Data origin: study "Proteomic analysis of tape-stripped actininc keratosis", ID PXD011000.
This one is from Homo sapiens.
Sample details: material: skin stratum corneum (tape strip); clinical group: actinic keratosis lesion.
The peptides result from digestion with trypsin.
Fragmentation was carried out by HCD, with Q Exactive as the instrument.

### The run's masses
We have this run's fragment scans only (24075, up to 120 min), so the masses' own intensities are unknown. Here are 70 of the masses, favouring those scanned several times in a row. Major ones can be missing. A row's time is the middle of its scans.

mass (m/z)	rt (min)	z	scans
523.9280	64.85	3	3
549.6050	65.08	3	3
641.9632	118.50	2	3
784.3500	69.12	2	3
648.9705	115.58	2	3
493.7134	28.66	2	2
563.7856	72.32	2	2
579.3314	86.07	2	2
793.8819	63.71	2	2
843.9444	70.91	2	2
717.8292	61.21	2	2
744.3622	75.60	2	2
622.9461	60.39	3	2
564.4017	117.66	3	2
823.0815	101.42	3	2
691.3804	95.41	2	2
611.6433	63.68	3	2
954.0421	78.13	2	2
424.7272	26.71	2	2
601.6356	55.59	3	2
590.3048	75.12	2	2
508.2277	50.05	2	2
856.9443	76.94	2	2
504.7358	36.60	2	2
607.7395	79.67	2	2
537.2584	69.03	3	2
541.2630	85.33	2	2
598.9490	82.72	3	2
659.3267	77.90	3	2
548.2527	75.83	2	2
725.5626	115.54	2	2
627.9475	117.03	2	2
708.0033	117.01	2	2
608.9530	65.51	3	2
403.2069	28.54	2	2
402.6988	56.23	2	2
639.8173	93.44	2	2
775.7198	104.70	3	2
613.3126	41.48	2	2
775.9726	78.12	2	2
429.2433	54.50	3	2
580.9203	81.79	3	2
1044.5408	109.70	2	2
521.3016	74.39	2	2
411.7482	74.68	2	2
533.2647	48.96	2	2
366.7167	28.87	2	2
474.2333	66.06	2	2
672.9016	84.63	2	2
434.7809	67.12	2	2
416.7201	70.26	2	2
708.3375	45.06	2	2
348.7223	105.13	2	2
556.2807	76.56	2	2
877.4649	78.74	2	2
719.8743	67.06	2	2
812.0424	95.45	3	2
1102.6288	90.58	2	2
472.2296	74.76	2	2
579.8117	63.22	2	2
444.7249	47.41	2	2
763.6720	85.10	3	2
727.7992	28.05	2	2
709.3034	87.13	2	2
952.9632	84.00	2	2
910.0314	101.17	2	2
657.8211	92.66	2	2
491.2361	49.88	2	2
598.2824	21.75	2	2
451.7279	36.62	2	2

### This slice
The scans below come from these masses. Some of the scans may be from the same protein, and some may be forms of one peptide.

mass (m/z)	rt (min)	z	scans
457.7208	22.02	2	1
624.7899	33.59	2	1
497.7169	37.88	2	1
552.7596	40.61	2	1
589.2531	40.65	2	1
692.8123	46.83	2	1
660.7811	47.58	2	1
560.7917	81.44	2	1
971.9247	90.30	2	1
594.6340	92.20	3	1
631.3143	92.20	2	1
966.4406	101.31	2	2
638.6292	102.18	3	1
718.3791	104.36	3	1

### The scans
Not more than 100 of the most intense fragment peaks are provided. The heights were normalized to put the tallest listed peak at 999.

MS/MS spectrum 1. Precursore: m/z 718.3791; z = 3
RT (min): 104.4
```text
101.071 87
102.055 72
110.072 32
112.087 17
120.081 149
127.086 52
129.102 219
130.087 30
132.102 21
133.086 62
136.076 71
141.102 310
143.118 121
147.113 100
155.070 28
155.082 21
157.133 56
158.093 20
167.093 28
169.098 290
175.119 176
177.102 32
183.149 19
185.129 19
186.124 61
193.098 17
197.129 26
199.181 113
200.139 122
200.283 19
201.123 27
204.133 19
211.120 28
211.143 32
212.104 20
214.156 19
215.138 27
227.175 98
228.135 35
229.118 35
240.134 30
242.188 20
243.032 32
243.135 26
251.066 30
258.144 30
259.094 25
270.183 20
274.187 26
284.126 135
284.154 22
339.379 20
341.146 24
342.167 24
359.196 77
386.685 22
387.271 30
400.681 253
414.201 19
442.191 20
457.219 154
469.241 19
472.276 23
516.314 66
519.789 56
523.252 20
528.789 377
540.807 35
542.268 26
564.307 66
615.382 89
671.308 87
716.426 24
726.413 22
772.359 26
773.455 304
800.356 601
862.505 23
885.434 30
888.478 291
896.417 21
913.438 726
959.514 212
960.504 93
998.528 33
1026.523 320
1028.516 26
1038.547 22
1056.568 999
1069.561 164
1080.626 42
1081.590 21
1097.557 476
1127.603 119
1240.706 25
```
Possible peptides:
* [+57.0215]-AREQEELLAPADGTVELVR | about even, 50%
* ARE[+57.0215]QEELLAPADGTVELVR | less likely, 20%
Positional isomers that this scan does not fully resolve.
Ion assignments for the first candidate: 101.071 (a1+), 102.055 (imm E), 112.087 (imm R-NH3), 141.102 (internal AP-CO), 157.133 (internal LA-CO), 158.093 (y1-NH3+), 169.098 (internal AP), 175.119 (y1+), 185.129 (internal LA), 199.181 (internal LL-CO), 201.123 (internal TV), 215.138 (internal EL-CO), 227.175 (internal LL), 229.118 (internal VE), 240.134 (internal APA), 243.135 (internal EL), 258.144 (internal GTV), 259.094 (internal EE), 274.187 (y2+), 284.126 (internal PAD), 341.146 (internal PADG), 387.271 (y3+), 400.681 (b6++), 442.191 (internal PADGT), 457.219 (b7++), 516.314 (y4+), 519.789 (y10-H2O++), 528.789 (y10++), 542.268 (b4+), 564.307 (y11++), 615.382 (y5+), 671.308 (b5+), 716.426 (y6+), 772.359 (a6+), 773.455 (y7+), 800.356 (b6+), 888.478 (y8+), 896.417 (b7-NH3+), 913.438 (b7+), 959.514 (y9+), 998.528 (a8+), 1026.523 (b8+), 1038.547 (y10-H2O+), 1056.568 (y10+), 1069.561 (a9+), 1097.557 (b9+), 1127.603 (y11+)

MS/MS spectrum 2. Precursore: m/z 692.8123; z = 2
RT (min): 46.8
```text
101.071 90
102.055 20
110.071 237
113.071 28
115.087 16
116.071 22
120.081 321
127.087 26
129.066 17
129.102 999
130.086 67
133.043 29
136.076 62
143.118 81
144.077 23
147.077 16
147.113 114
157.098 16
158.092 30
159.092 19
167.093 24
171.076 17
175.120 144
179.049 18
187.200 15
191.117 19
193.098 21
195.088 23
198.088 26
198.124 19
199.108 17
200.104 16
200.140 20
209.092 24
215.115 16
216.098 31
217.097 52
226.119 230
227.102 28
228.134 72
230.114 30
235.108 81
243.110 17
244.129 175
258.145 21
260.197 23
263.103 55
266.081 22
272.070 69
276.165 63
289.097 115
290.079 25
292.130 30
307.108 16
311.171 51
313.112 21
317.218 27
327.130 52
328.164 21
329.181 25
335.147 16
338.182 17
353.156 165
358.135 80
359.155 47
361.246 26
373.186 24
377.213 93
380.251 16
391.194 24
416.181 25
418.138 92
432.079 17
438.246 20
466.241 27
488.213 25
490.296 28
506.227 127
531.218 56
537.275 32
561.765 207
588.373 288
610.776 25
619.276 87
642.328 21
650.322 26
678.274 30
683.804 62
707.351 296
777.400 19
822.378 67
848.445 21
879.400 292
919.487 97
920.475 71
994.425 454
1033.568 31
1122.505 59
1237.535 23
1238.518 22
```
Possible peptides:
* FDKDGDGC[+57.0215]ITTR | almost certain, 99%
Ion assignments: 120.081 (imm F), 133.043 (imm C(cam)), 158.092 (y1-NH3+), 175.120 (y1+), 235.108 (a2+), 263.103 (b2+), 276.165 (y2+), 359.155 (internal DKD), 373.186 (b3-H2O+), 377.213 (y3+), 391.194 (b3+), 488.213 (b4-H2O+), 490.296 (y4+), 506.227 (b4+), 561.765 (y10++), 610.776 (y11-NH3++), 619.276 (y11++), 650.322 (y5+), 678.274 (b6+), 683.804 (p-H2O++), 707.351 (y6+), 822.378 (y7+), 879.400 (y8+), 994.425 (y9+), 1122.505 (y10+), 1237.535 (y11+)

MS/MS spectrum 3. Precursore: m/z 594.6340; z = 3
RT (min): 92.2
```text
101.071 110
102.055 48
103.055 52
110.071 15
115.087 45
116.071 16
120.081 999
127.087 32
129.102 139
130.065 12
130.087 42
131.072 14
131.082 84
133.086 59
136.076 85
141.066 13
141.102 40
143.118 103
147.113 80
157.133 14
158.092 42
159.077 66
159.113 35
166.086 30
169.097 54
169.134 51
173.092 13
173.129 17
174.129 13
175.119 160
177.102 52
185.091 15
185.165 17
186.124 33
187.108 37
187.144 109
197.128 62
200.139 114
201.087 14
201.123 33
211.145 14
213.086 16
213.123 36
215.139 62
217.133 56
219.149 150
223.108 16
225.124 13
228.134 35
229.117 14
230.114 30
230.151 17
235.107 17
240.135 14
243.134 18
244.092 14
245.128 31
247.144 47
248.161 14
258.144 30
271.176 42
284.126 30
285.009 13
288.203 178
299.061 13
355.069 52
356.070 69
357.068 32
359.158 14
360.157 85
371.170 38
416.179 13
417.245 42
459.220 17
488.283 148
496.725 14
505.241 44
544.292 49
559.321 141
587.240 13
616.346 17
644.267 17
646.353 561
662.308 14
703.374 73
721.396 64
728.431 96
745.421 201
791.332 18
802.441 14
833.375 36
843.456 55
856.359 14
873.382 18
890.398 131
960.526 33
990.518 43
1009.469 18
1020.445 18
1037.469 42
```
Possible peptides:
* [+57.0215]-VFDKDGNGFVSAAELR | about even, 45%
* VFDKD[+57.0215]GNGFVSAAELR | less likely, 10%
* VFD[+57.0215]KDGNGFVSAAELR | less likely, 10%
* VFDK[+57.0215]DGNGFVSAAELR | less likely, 5%
Positional isomers that this scan does not fully resolve.
Ion assignments for the first candidate: 102.055 (imm E), 120.081 (imm F), 129.102 (a1+), 131.082 (internal SA-CO), 141.066 (internal SA-H2O), 158.092 (y1-NH3+), 159.077 (internal SA), 159.113 (internal VS-CO), 169.097 (internal VS-H2O), 173.092 (internal AE-CO), 175.119 (y1+), 187.108 (internal VS), 201.087 (internal AE), 215.139 (internal EL-CO), 219.149 (internal FV-CO), 225.124 (internal EL-H2O), 230.114 (internal SAA), 240.135 (internal VSA-H2O), 243.134 (internal EL), 247.144 (internal FV), 258.144 (internal VSA), 271.176 (y2-NH3+), 288.203 (y2+), 359.158 (internal DKD), 416.179 (internal DKDG), 417.245 (y3+), 488.283 (y4+), 559.321 (y5+), 646.353 (y6+), 745.421 (y7+), 833.375 (b7+), 873.382 (b8-NH3+), 890.398 (b8+), 1009.469 (a9+), 1020.445 (b9-NH3+), 1037.469 (b9+)

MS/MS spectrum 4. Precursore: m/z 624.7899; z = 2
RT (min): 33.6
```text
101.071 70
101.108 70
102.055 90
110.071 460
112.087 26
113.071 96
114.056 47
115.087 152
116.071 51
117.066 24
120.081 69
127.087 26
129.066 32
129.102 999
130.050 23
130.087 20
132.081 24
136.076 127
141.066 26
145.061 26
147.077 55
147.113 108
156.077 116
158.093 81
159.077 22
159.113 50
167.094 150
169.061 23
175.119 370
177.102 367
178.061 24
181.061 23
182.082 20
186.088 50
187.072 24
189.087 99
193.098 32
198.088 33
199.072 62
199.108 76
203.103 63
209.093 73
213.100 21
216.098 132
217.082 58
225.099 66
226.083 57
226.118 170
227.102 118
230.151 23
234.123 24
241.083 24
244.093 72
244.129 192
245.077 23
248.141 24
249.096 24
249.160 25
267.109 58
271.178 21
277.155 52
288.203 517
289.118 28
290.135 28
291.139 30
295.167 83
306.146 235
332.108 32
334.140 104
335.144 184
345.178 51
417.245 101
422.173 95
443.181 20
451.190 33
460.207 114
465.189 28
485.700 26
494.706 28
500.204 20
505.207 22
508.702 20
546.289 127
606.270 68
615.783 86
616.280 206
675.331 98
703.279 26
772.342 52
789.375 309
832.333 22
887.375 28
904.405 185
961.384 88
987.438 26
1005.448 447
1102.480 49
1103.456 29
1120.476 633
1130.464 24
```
Possible peptides:
* KDTDNEEEIR | almost certain, 99%
Ion assignments: 101.108 (a1+), 102.055 (imm E), 112.087 (imm R-NH3), 158.093 (y1-NH3+), 175.119 (y1+), 189.087 (internal DT-CO), 199.072 (internal DT-H2O), 216.098 (internal NE-CO), 217.082 (internal DT), 226.083 (internal NE-H2O), 226.118 (b2-H2O+), 227.102 (b2-NH3+), 244.093 (internal NE), 244.129 (b2+), 271.178 (y2-NH3+), 288.203 (y2+), 332.108 (internal DTD), 345.178 (b3+), 417.245 (y3+), 443.181 (b4-NH3+), 460.207 (b4+), 546.289 (y4+), 615.783 (p-H2O++), 616.280 (p-NH3++), 675.331 (y5+), 772.342 (y6-NH3+), 789.375 (y6+), 832.333 (b7+), 887.375 (y7-NH3+), 904.405 (y7+), 961.384 (b8+), 987.438 (y8-H2O+), 1005.448 (y8+), 1103.456 (y9-NH3+), 1120.476 (y9+)

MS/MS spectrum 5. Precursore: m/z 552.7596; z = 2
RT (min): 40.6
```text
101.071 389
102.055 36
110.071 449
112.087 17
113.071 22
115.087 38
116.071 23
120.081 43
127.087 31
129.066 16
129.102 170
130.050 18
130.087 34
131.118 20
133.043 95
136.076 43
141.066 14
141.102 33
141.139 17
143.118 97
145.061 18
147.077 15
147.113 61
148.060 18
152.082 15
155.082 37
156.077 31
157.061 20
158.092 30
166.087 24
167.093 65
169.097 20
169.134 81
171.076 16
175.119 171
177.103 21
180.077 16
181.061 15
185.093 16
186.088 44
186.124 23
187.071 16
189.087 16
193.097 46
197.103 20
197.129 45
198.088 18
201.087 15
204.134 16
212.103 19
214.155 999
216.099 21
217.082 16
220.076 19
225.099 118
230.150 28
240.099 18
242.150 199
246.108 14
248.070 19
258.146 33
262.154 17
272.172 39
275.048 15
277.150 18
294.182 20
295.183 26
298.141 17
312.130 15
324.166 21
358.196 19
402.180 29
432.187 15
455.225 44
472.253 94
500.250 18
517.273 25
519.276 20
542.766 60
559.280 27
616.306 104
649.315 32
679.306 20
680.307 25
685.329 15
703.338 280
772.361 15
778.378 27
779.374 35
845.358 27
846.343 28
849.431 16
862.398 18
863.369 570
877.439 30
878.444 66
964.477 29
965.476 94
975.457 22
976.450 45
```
Possible peptides:
* [+57.0215]-ALC[+57.0215]SGSPAER | more likely than not, 80%
Ion assignments: 101.071 (a1+), 102.055 (imm E), 112.087 (imm R-NH3), 129.066 (b1+), 133.043 (imm C(cam)), 141.102 (internal PA-CO), 145.061 (internal SG), 158.092 (y1-NH3+), 169.097 (internal PA), 175.119 (y1+), 185.093 (internal SP), 201.087 (internal AE), 214.155 (a2+), 220.076 (internal C[+57.0215]S-CO), 242.150 (b2+), 248.070 (internal C[+57.0215]S), 298.141 (internal PAE), 402.180 (b3+), 432.187 (y8++), 455.225 (y4-NH3+), 472.253 (y4+), 559.280 (y5+), 616.306 (y6+), 685.329 (y7-H2O+), 703.338 (y7+), 845.358 (y8-H2O+), 846.343 (y8-NH3+), 863.369 (y8+), 976.450 (y9+)

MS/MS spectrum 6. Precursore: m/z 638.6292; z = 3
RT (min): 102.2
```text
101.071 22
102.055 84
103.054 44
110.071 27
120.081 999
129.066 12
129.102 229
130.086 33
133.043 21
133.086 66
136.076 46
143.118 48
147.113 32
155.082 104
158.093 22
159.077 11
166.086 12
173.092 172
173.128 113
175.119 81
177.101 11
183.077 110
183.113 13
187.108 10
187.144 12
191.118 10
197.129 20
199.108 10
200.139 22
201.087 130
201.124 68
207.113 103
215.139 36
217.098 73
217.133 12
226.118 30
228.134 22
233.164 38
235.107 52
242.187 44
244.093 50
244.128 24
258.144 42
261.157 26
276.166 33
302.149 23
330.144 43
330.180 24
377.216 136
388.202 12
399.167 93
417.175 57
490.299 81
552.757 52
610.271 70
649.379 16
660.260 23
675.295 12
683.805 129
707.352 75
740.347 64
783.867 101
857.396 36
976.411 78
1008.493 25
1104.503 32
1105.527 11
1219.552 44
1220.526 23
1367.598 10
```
Possible peptides:
* EAFSLFDKD[-18.0106]GDGC[+57.0215]ITTR | about even, 45%
* EAFSLFDKDGD[-18.0106]GC[+57.0215]ITTR | about even, 45%
Positional isomers that this scan does not fully resolve.
Ion assignments for the first candidate: 102.055 (a1+), 120.081 (imm F), 133.043 (imm C(cam)), 158.093 (y1-NH3+), 173.092 (a2+), 173.128 (internal SL-CO), 175.119 (y1+), 183.077 (b2-H2O+), 183.113 (internal SL-H2O), 187.144 (internal IT-CO), 197.129 (internal IT-H2O), 201.087 (b2+), 201.124 (internal SL), 207.113 (internal FS-CO), 215.139 (internal IT), 217.098 (internal FS-H2O), 226.118 (internal KD[-18.0106]), 233.164 (internal LF-CO), 235.107 (internal FS), 244.128 (internal DK), 261.157 (internal LF), 276.166 (y2+), 330.144 (b3-H2O+), 377.216 (y3+), 417.175 (b4-H2O+), 490.299 (y4+), 552.757 (y10++), 610.271 (y11++), 675.295 (y12-NH3++), 683.805 (y12++), 707.352 (y6+), 740.347 (y13++), 783.867 (y14++), 857.396 (y15++), 976.411 (y9+), 1104.503 (y10+), 1219.552 (y11+)

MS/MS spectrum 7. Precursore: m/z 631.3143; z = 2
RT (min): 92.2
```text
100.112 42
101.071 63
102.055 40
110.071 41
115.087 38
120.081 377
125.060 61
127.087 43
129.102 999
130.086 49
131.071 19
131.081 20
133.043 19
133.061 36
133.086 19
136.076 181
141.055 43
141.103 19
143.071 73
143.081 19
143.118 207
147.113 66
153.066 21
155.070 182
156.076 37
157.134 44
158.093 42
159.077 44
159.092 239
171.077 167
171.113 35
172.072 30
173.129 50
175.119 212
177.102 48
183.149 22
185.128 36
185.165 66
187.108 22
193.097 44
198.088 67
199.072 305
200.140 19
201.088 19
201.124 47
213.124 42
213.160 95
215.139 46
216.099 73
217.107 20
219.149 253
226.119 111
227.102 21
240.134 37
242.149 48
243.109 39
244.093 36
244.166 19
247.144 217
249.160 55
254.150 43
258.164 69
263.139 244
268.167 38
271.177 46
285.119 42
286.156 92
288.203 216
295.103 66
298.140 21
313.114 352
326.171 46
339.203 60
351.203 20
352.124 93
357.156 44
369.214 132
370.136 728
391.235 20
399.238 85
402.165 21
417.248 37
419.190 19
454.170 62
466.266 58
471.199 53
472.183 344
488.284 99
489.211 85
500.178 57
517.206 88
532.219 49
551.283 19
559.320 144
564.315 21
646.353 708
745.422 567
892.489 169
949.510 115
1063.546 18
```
Possible peptides:
* [+26.0157]-DGNGFVSAAELR | highly likely, 85%
Ion assignments: 102.055 (imm E), 115.087 (internal AA-CO), 120.081 (imm F), 131.081 (internal SA-CO), 143.081 (internal AA), 158.093 (y1-NH3+), 159.077 (internal SA), 171.077 (a2+), 172.072 (internal GN), 175.119 (y1+), 187.108 (internal VS), 199.072 (b2+), 201.088 (internal AE), 219.149 (internal FV-CO), 247.144 (internal FV), 271.177 (y2-NH3+), 285.119 (a3+), 288.203 (y2+), 295.103 (b3-H2O+), 313.114 (b3+), 352.124 (b4-H2O+), 370.136 (b4+), 399.238 (y3-H2O+), 417.248 (y3+), 488.284 (y4+), 489.211 (a5+), 500.178 (b5-NH3+), 517.206 (b5+), 559.320 (y5+), 646.353 (y6+), 745.422 (y7+), 892.489 (y8+), 949.510 (y9+), 1063.546 (y10+)

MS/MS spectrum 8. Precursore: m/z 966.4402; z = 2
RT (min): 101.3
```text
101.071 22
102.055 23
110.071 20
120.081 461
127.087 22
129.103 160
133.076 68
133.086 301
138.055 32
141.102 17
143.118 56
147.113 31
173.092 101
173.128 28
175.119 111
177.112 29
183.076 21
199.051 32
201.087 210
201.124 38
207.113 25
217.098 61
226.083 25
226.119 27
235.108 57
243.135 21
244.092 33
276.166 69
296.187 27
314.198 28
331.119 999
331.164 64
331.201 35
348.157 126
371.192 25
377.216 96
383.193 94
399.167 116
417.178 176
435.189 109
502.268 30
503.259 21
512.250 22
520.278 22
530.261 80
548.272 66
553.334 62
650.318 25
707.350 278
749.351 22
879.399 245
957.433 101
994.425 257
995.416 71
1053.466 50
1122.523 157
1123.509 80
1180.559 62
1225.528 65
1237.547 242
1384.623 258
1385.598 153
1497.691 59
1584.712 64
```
Compared with scan 2, the neutral mass is about 547.26 Da heavier. Shared peaks include that scan's y2+, y3+, y5+, y6+, y8+, y9+, y10+ and y11+. Moved by the same mass: scan 2's b6+ to 1225.528 (b11+ here).
Possible peptides:
* EAFSLFDKDGDGC[+57.0215]ITTR | highly likely, 90%
Ion assignments: 102.055 (a1+), 120.081 (imm F), 173.092 (a2+), 173.128 (internal SL-CO), 175.119 (y1+), 183.076 (b2-H2O+), 201.087 (b2+), 201.124 (internal SL), 207.113 (internal FS-CO), 217.098 (internal FS-H2O), 235.108 (internal FS), 276.166 (y2+), 348.157 (b3+), 377.216 (y3+), 417.178 (b4-H2O+), 435.189 (b4+), 520.278 (a5+), 530.261 (b5-H2O+), 548.272 (b5+), 650.318 (y5+), 707.350 (y6+), 749.351 (y13++), 879.399 (y8+), 957.433 (p-H2O++), 994.425 (y9+), 1122.523 (y10+), 1225.528 (b11+), 1237.547 (y11+), 1384.623 (y12+), 1497.691 (y13+), 1584.712 (y14+)

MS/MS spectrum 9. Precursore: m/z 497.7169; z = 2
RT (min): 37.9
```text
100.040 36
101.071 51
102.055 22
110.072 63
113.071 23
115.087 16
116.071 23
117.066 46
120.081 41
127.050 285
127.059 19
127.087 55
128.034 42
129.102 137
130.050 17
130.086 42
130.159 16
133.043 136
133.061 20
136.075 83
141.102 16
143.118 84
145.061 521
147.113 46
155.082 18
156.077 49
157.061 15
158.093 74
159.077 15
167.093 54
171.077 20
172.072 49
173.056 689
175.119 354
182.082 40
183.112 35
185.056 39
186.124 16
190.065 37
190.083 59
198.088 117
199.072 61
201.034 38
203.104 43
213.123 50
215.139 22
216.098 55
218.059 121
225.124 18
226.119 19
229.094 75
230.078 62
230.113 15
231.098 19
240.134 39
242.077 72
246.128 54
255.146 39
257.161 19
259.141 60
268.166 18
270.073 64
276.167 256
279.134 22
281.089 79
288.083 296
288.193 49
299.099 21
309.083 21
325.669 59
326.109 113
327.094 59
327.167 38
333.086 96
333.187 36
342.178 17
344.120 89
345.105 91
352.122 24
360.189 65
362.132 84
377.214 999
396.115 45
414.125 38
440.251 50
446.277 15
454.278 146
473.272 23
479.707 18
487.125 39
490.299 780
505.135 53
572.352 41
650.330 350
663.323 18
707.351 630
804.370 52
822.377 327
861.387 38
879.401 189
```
Against scan 2, this peptide measures about 390.19 Da lighter. The peaks in common include scan 2's y1+, y2+, y3+, y4+, y5+, y6+, y7+ and y8+. Moved by the same mass: that scan's b6+ to 288.083 (b3+ here).
Possible peptides:
* DGDGC[+57.0215]ITTR | almost certain, 99%
Ion assignments: 133.043 (imm C(cam)), 145.061 (a2+), 158.093 (y1-NH3+), 173.056 (b2+), 175.119 (y1+), 190.065 (internal GC[+57.0215]-CO), 203.104 (internal TT), 215.139 (internal IT), 218.059 (internal GC[+57.0215]), 230.078 (internal GDG), 259.141 (y2-NH3+), 270.073 (b3-H2O+), 276.167 (y2+), 288.083 (b3+), 325.669 (y5++), 327.094 (b4-H2O+), 333.086 (internal DGC[+57.0215]), 345.105 (b4+), 360.189 (y3-NH3+), 377.214 (y3+), 473.272 (y4-NH3+), 487.125 (b5-H2O+), 490.299 (y4+), 505.135 (b5+), 650.330 (y5+), 707.351 (y6+), 804.370 (y7-H2O+), 822.377 (y7+), 861.387 (y8-H2O+), 879.401 (y8+)

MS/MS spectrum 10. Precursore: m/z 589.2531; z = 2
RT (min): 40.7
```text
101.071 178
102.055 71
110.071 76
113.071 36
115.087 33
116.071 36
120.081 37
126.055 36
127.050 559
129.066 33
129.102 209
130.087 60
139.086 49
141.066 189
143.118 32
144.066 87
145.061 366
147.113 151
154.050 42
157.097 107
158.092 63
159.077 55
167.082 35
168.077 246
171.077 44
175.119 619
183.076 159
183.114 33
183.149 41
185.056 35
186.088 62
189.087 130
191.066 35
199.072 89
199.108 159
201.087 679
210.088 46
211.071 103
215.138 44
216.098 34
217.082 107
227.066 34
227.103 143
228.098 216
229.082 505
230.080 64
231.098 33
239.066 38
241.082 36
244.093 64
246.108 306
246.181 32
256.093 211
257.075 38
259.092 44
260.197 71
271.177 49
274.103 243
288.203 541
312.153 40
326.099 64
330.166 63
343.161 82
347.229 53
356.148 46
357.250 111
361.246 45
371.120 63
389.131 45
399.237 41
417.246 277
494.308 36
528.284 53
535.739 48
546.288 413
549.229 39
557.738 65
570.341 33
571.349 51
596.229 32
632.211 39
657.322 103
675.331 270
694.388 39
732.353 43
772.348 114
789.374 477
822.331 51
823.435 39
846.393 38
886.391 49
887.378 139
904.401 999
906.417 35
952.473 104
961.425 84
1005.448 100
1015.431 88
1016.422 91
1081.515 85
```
Compared with scan 4, this peptide measures about 71.07 Da lighter. The peaks in common include that scan's y1+, y2+, y3+, y4+, y5+, y6+, y7+ and y8+. Shifted by that mass: that scan's b3+ to 274.103 (b2+ here), b4+ to 389.131 (b3+ here).
Possible peptides:
* [+57.0215]-DTDNEEEIR | highly likely, 85%
Ion assignments: 102.055 (imm E), 145.061 (a1+), 158.092 (y1-NH3+), 175.119 (y1+), 189.087 (internal TD-CO), 199.072 (internal TD-H2O), 216.098 (internal NE-CO), 217.082 (internal TD), 231.098 (internal EE-CO), 241.082 (internal EE-H2O), 244.093 (internal NE), 246.108 (a2+), 256.093 (b2-H2O+), 259.092 (internal EE), 271.177 (y2-NH3+), 274.103 (b2+), 288.203 (y2+), 371.120 (b3-H2O+), 389.131 (b3+), 399.237 (y3-H2O+), 417.246 (y3+), 546.288 (y4+), 632.211 (b5+), 657.322 (y5-H2O+), 675.331 (y5+), 772.348 (y6-NH3+), 789.374 (y6+), 886.391 (y7-H2O+), 887.378 (y7-NH3+), 904.401 (y7+), 1005.448 (y8+)

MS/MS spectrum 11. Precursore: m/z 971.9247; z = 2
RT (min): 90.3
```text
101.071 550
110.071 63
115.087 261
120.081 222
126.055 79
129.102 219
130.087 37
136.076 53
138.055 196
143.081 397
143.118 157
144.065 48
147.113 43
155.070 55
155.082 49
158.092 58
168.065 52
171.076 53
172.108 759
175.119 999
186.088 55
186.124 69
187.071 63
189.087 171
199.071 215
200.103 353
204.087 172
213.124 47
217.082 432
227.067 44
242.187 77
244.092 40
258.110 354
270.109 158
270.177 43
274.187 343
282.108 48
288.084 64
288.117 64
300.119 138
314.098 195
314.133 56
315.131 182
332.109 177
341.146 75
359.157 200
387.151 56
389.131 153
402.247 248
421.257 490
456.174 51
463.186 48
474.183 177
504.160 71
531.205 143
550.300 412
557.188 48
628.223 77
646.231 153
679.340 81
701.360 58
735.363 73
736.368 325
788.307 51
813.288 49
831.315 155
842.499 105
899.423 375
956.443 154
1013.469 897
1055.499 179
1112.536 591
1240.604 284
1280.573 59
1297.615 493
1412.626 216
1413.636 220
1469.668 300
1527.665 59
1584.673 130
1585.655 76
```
Possible peptides:
* AADTDGDGQVNYE[+57.0215]EFVR | more likely than not, 70%
Ion assignments: 101.071 (imm Q), 115.087 (a2+), 120.081 (imm F), 136.076 (imm Y), 143.081 (b2+), 158.092 (y1-NH3+), 175.119 (y1+), 186.088 (internal GQ), 187.071 (internal AD), 189.087 (internal DT-CO), 199.071 (internal DT-H2O), 217.082 (internal DT), 258.110 (b3+), 270.109 (internal ADT-H2O), 274.187 (y2+), 288.084 (internal DGD), 288.117 (internal ADT), 314.098 (internal DTD-H2O), 332.109 (internal DTD), 341.146 (b4-H2O+), 359.157 (b4+), 389.131 (internal DTDG), 421.257 (y3+), 456.174 (b5-H2O+), 474.183 (b5+), 531.205 (b6+), 550.300 (y4+), 628.223 (b7-H2O+), 646.231 (b7+), 736.368 (y5+), 831.315 (b9+), 899.423 (y6+), 1013.469 (y7+), 1112.536 (y8+), 1240.604 (y9+), 1297.615 (y10+), 1469.668 (y12+)

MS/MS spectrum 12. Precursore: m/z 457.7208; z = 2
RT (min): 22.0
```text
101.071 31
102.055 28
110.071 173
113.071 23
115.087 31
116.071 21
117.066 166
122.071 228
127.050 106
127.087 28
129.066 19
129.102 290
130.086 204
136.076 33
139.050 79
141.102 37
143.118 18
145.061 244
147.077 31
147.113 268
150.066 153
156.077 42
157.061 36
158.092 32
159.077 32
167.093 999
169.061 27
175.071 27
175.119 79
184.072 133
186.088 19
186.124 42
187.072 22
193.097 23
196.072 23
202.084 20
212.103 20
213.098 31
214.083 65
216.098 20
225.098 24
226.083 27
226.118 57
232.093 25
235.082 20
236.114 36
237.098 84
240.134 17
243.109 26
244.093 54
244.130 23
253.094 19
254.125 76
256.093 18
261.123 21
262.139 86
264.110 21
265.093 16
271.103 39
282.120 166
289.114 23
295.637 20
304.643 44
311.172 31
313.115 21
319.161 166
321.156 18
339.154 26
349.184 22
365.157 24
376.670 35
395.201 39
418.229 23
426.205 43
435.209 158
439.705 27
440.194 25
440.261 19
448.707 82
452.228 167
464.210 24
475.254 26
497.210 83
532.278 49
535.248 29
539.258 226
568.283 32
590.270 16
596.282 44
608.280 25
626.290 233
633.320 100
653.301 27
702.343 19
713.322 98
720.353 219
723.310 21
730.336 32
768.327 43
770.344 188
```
Possible peptides:
* H[+57.0215]STGGVGDK | about even, 50%
* [+57.0215]-HSTGGVGDK | about even, 40%
Positional isomers that this scan does not fully resolve.
Ion assignments for the first candidate: 110.071 (imm H), 129.102 (y1-H2O+), 130.086 (y1-NH3+), 147.113 (y1+), 159.077 (internal TG), 167.093 (a1+), 216.098 (internal TGG), 244.130 (y2-H2O+), 254.125 (a2+), 262.139 (y2+), 264.110 (b2-H2O+), 282.120 (b2+), 319.161 (y3+), 365.157 (b3-H2O+), 418.229 (y4+), 440.194 (b4+), 475.254 (y5+), 497.210 (b5+), 532.278 (y6+), 568.283 (a6+), 596.282 (b6+), 633.320 (y7+), 653.301 (b7+), 702.343 (y8-H2O+), 720.353 (y8+), 768.327 (b8+)

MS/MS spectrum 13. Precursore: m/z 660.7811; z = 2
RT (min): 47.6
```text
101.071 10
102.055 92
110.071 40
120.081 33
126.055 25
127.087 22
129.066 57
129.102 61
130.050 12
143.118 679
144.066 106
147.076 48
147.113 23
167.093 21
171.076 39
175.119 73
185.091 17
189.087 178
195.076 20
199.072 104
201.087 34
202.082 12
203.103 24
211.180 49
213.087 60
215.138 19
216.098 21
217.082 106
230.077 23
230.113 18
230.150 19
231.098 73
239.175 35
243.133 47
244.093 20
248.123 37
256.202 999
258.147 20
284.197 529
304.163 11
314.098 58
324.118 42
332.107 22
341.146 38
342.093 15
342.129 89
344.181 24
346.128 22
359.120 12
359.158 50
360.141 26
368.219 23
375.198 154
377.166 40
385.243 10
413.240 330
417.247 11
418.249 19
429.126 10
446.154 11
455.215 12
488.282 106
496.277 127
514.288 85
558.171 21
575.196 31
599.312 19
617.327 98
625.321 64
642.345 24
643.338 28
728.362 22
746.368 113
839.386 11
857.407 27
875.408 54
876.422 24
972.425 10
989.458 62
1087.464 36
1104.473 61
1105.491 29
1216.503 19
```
Possible peptides:
* DTDNEEEIREA | almost certain, 99%
Ion assignments: 102.055 (imm E), 189.087 (a2+), 199.072 (b2-H2O+), 201.087 (y2-H2O+), 217.082 (b2+), 314.098 (b3-H2O+), 332.107 (b3+), 359.120 (internal DNE), 375.198 (y3+), 429.126 (b4-NH3+), 446.154 (b4+), 488.282 (y4+), 558.171 (b5-NH3+), 575.196 (b5+), 599.312 (y5-H2O+), 617.327 (y5+), 728.362 (y6-H2O+), 746.368 (y6+), 857.407 (y7-H2O+), 875.408 (y7+), 972.425 (y8-NH3+), 989.458 (y8+), 1087.464 (y9-NH3+), 1104.473 (y9+)

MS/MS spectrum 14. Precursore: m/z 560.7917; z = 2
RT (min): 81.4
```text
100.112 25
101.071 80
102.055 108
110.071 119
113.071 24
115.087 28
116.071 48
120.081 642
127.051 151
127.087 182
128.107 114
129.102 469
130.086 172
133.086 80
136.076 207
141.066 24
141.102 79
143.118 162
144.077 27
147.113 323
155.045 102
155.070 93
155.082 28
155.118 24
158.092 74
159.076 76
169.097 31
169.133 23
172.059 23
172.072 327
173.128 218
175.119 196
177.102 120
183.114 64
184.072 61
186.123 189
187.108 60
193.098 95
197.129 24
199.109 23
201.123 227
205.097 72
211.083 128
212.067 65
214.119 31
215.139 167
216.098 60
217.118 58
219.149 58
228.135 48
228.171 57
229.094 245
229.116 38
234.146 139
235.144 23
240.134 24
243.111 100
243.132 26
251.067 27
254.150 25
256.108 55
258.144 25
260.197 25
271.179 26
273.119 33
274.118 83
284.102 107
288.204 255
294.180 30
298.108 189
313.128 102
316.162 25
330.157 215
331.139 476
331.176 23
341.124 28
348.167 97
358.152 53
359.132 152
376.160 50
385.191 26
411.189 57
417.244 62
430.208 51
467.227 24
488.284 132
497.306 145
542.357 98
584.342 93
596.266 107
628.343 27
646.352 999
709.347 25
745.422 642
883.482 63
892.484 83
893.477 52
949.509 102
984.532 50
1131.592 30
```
Relative to scan 7, the neutral mass is about 141.05 Da lighter. The peaks in common include that scan's y1+, y2+, y3+, y4+, y6+, y7+, y8+ and y9+. Shifted by that mass: that scan's b3+ to 172.072 (b2+ here), b4+ to 229.094 (b3+ here), b5+ to 376.160 (b4+ here).
Possible peptides:
* GNGFVSAAELR | almost certain, 99%
Ion assignments: 102.055 (imm E), 120.081 (imm F), 144.077 (a2+), 155.045 (b2-NH3+), 158.092 (y1-NH3+), 172.072 (b2+), 175.119 (y1+), 211.083 (b3-H2O+), 212.067 (b3-NH3+), 229.094 (b3+), 240.134 (internal VSA-H2O), 258.144 (internal VSA), 271.179 (y2-NH3+), 288.204 (y2+), 348.167 (a4+), 358.152 (b4-H2O+), 359.132 (b4-NH3+), 376.160 (b4+), 417.244 (y3+), 488.284 (y4+), 628.343 (y6-H2O+), 646.352 (y6+), 745.422 (y7+), 892.484 (y8+), 949.509 (y9+)

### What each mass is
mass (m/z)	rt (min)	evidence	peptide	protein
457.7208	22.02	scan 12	H[+57.0215]STGGVGDK (site uncertain)	TYMP
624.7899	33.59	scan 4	KDTDNEEEIR	CALML3
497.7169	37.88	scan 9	DGDGC[+57.0215]ITTR	CALML3
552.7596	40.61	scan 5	[+57.0215]-ALC[+57.0215]SGSPAER (uncertain)	TYMP, if the peptide is right
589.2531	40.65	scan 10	[+57.0215]-DTDNEEEIR	CALML3
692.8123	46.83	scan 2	FDKDGDGC[+57.0215]ITTR	CALML3
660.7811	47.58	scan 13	DTDNEEEIREA	CALML3
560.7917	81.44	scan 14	GNGFVSAAELR	CALML3
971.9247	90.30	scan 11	AADTDGDGQVNYE[+57.0215]EFVR (uncertain)	CALML3, if the peptide is right
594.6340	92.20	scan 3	[+57.0215]-VFDKDGNGFVSAAELR (only a guess)	CALML3, if the peptide is right
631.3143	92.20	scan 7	[+26.0157]-DGNGFVSAAELR	CALML3
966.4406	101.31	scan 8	EAFSLFDKDGDGC[+57.0215]ITTR	CALML3
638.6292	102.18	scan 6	EAFSLFDKD[-18.0106]GDGC[+57.0215]ITTR (site uncertain)	CALML3
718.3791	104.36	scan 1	[+57.0215]-AREQEELLAPADGTVELVR (uncertain)	TYMP, if the peptide is right

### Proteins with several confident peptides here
- Scans 2, 4, 6, 7, 8, 9, 10, 13 and 14: 8 peptides of Calmodulin-like protein 3 (CALML3, P27482). These scans cover residues 15-31, 78-89 and 96-107 of its 149 residues. Scans 3 and 11 may belong here too.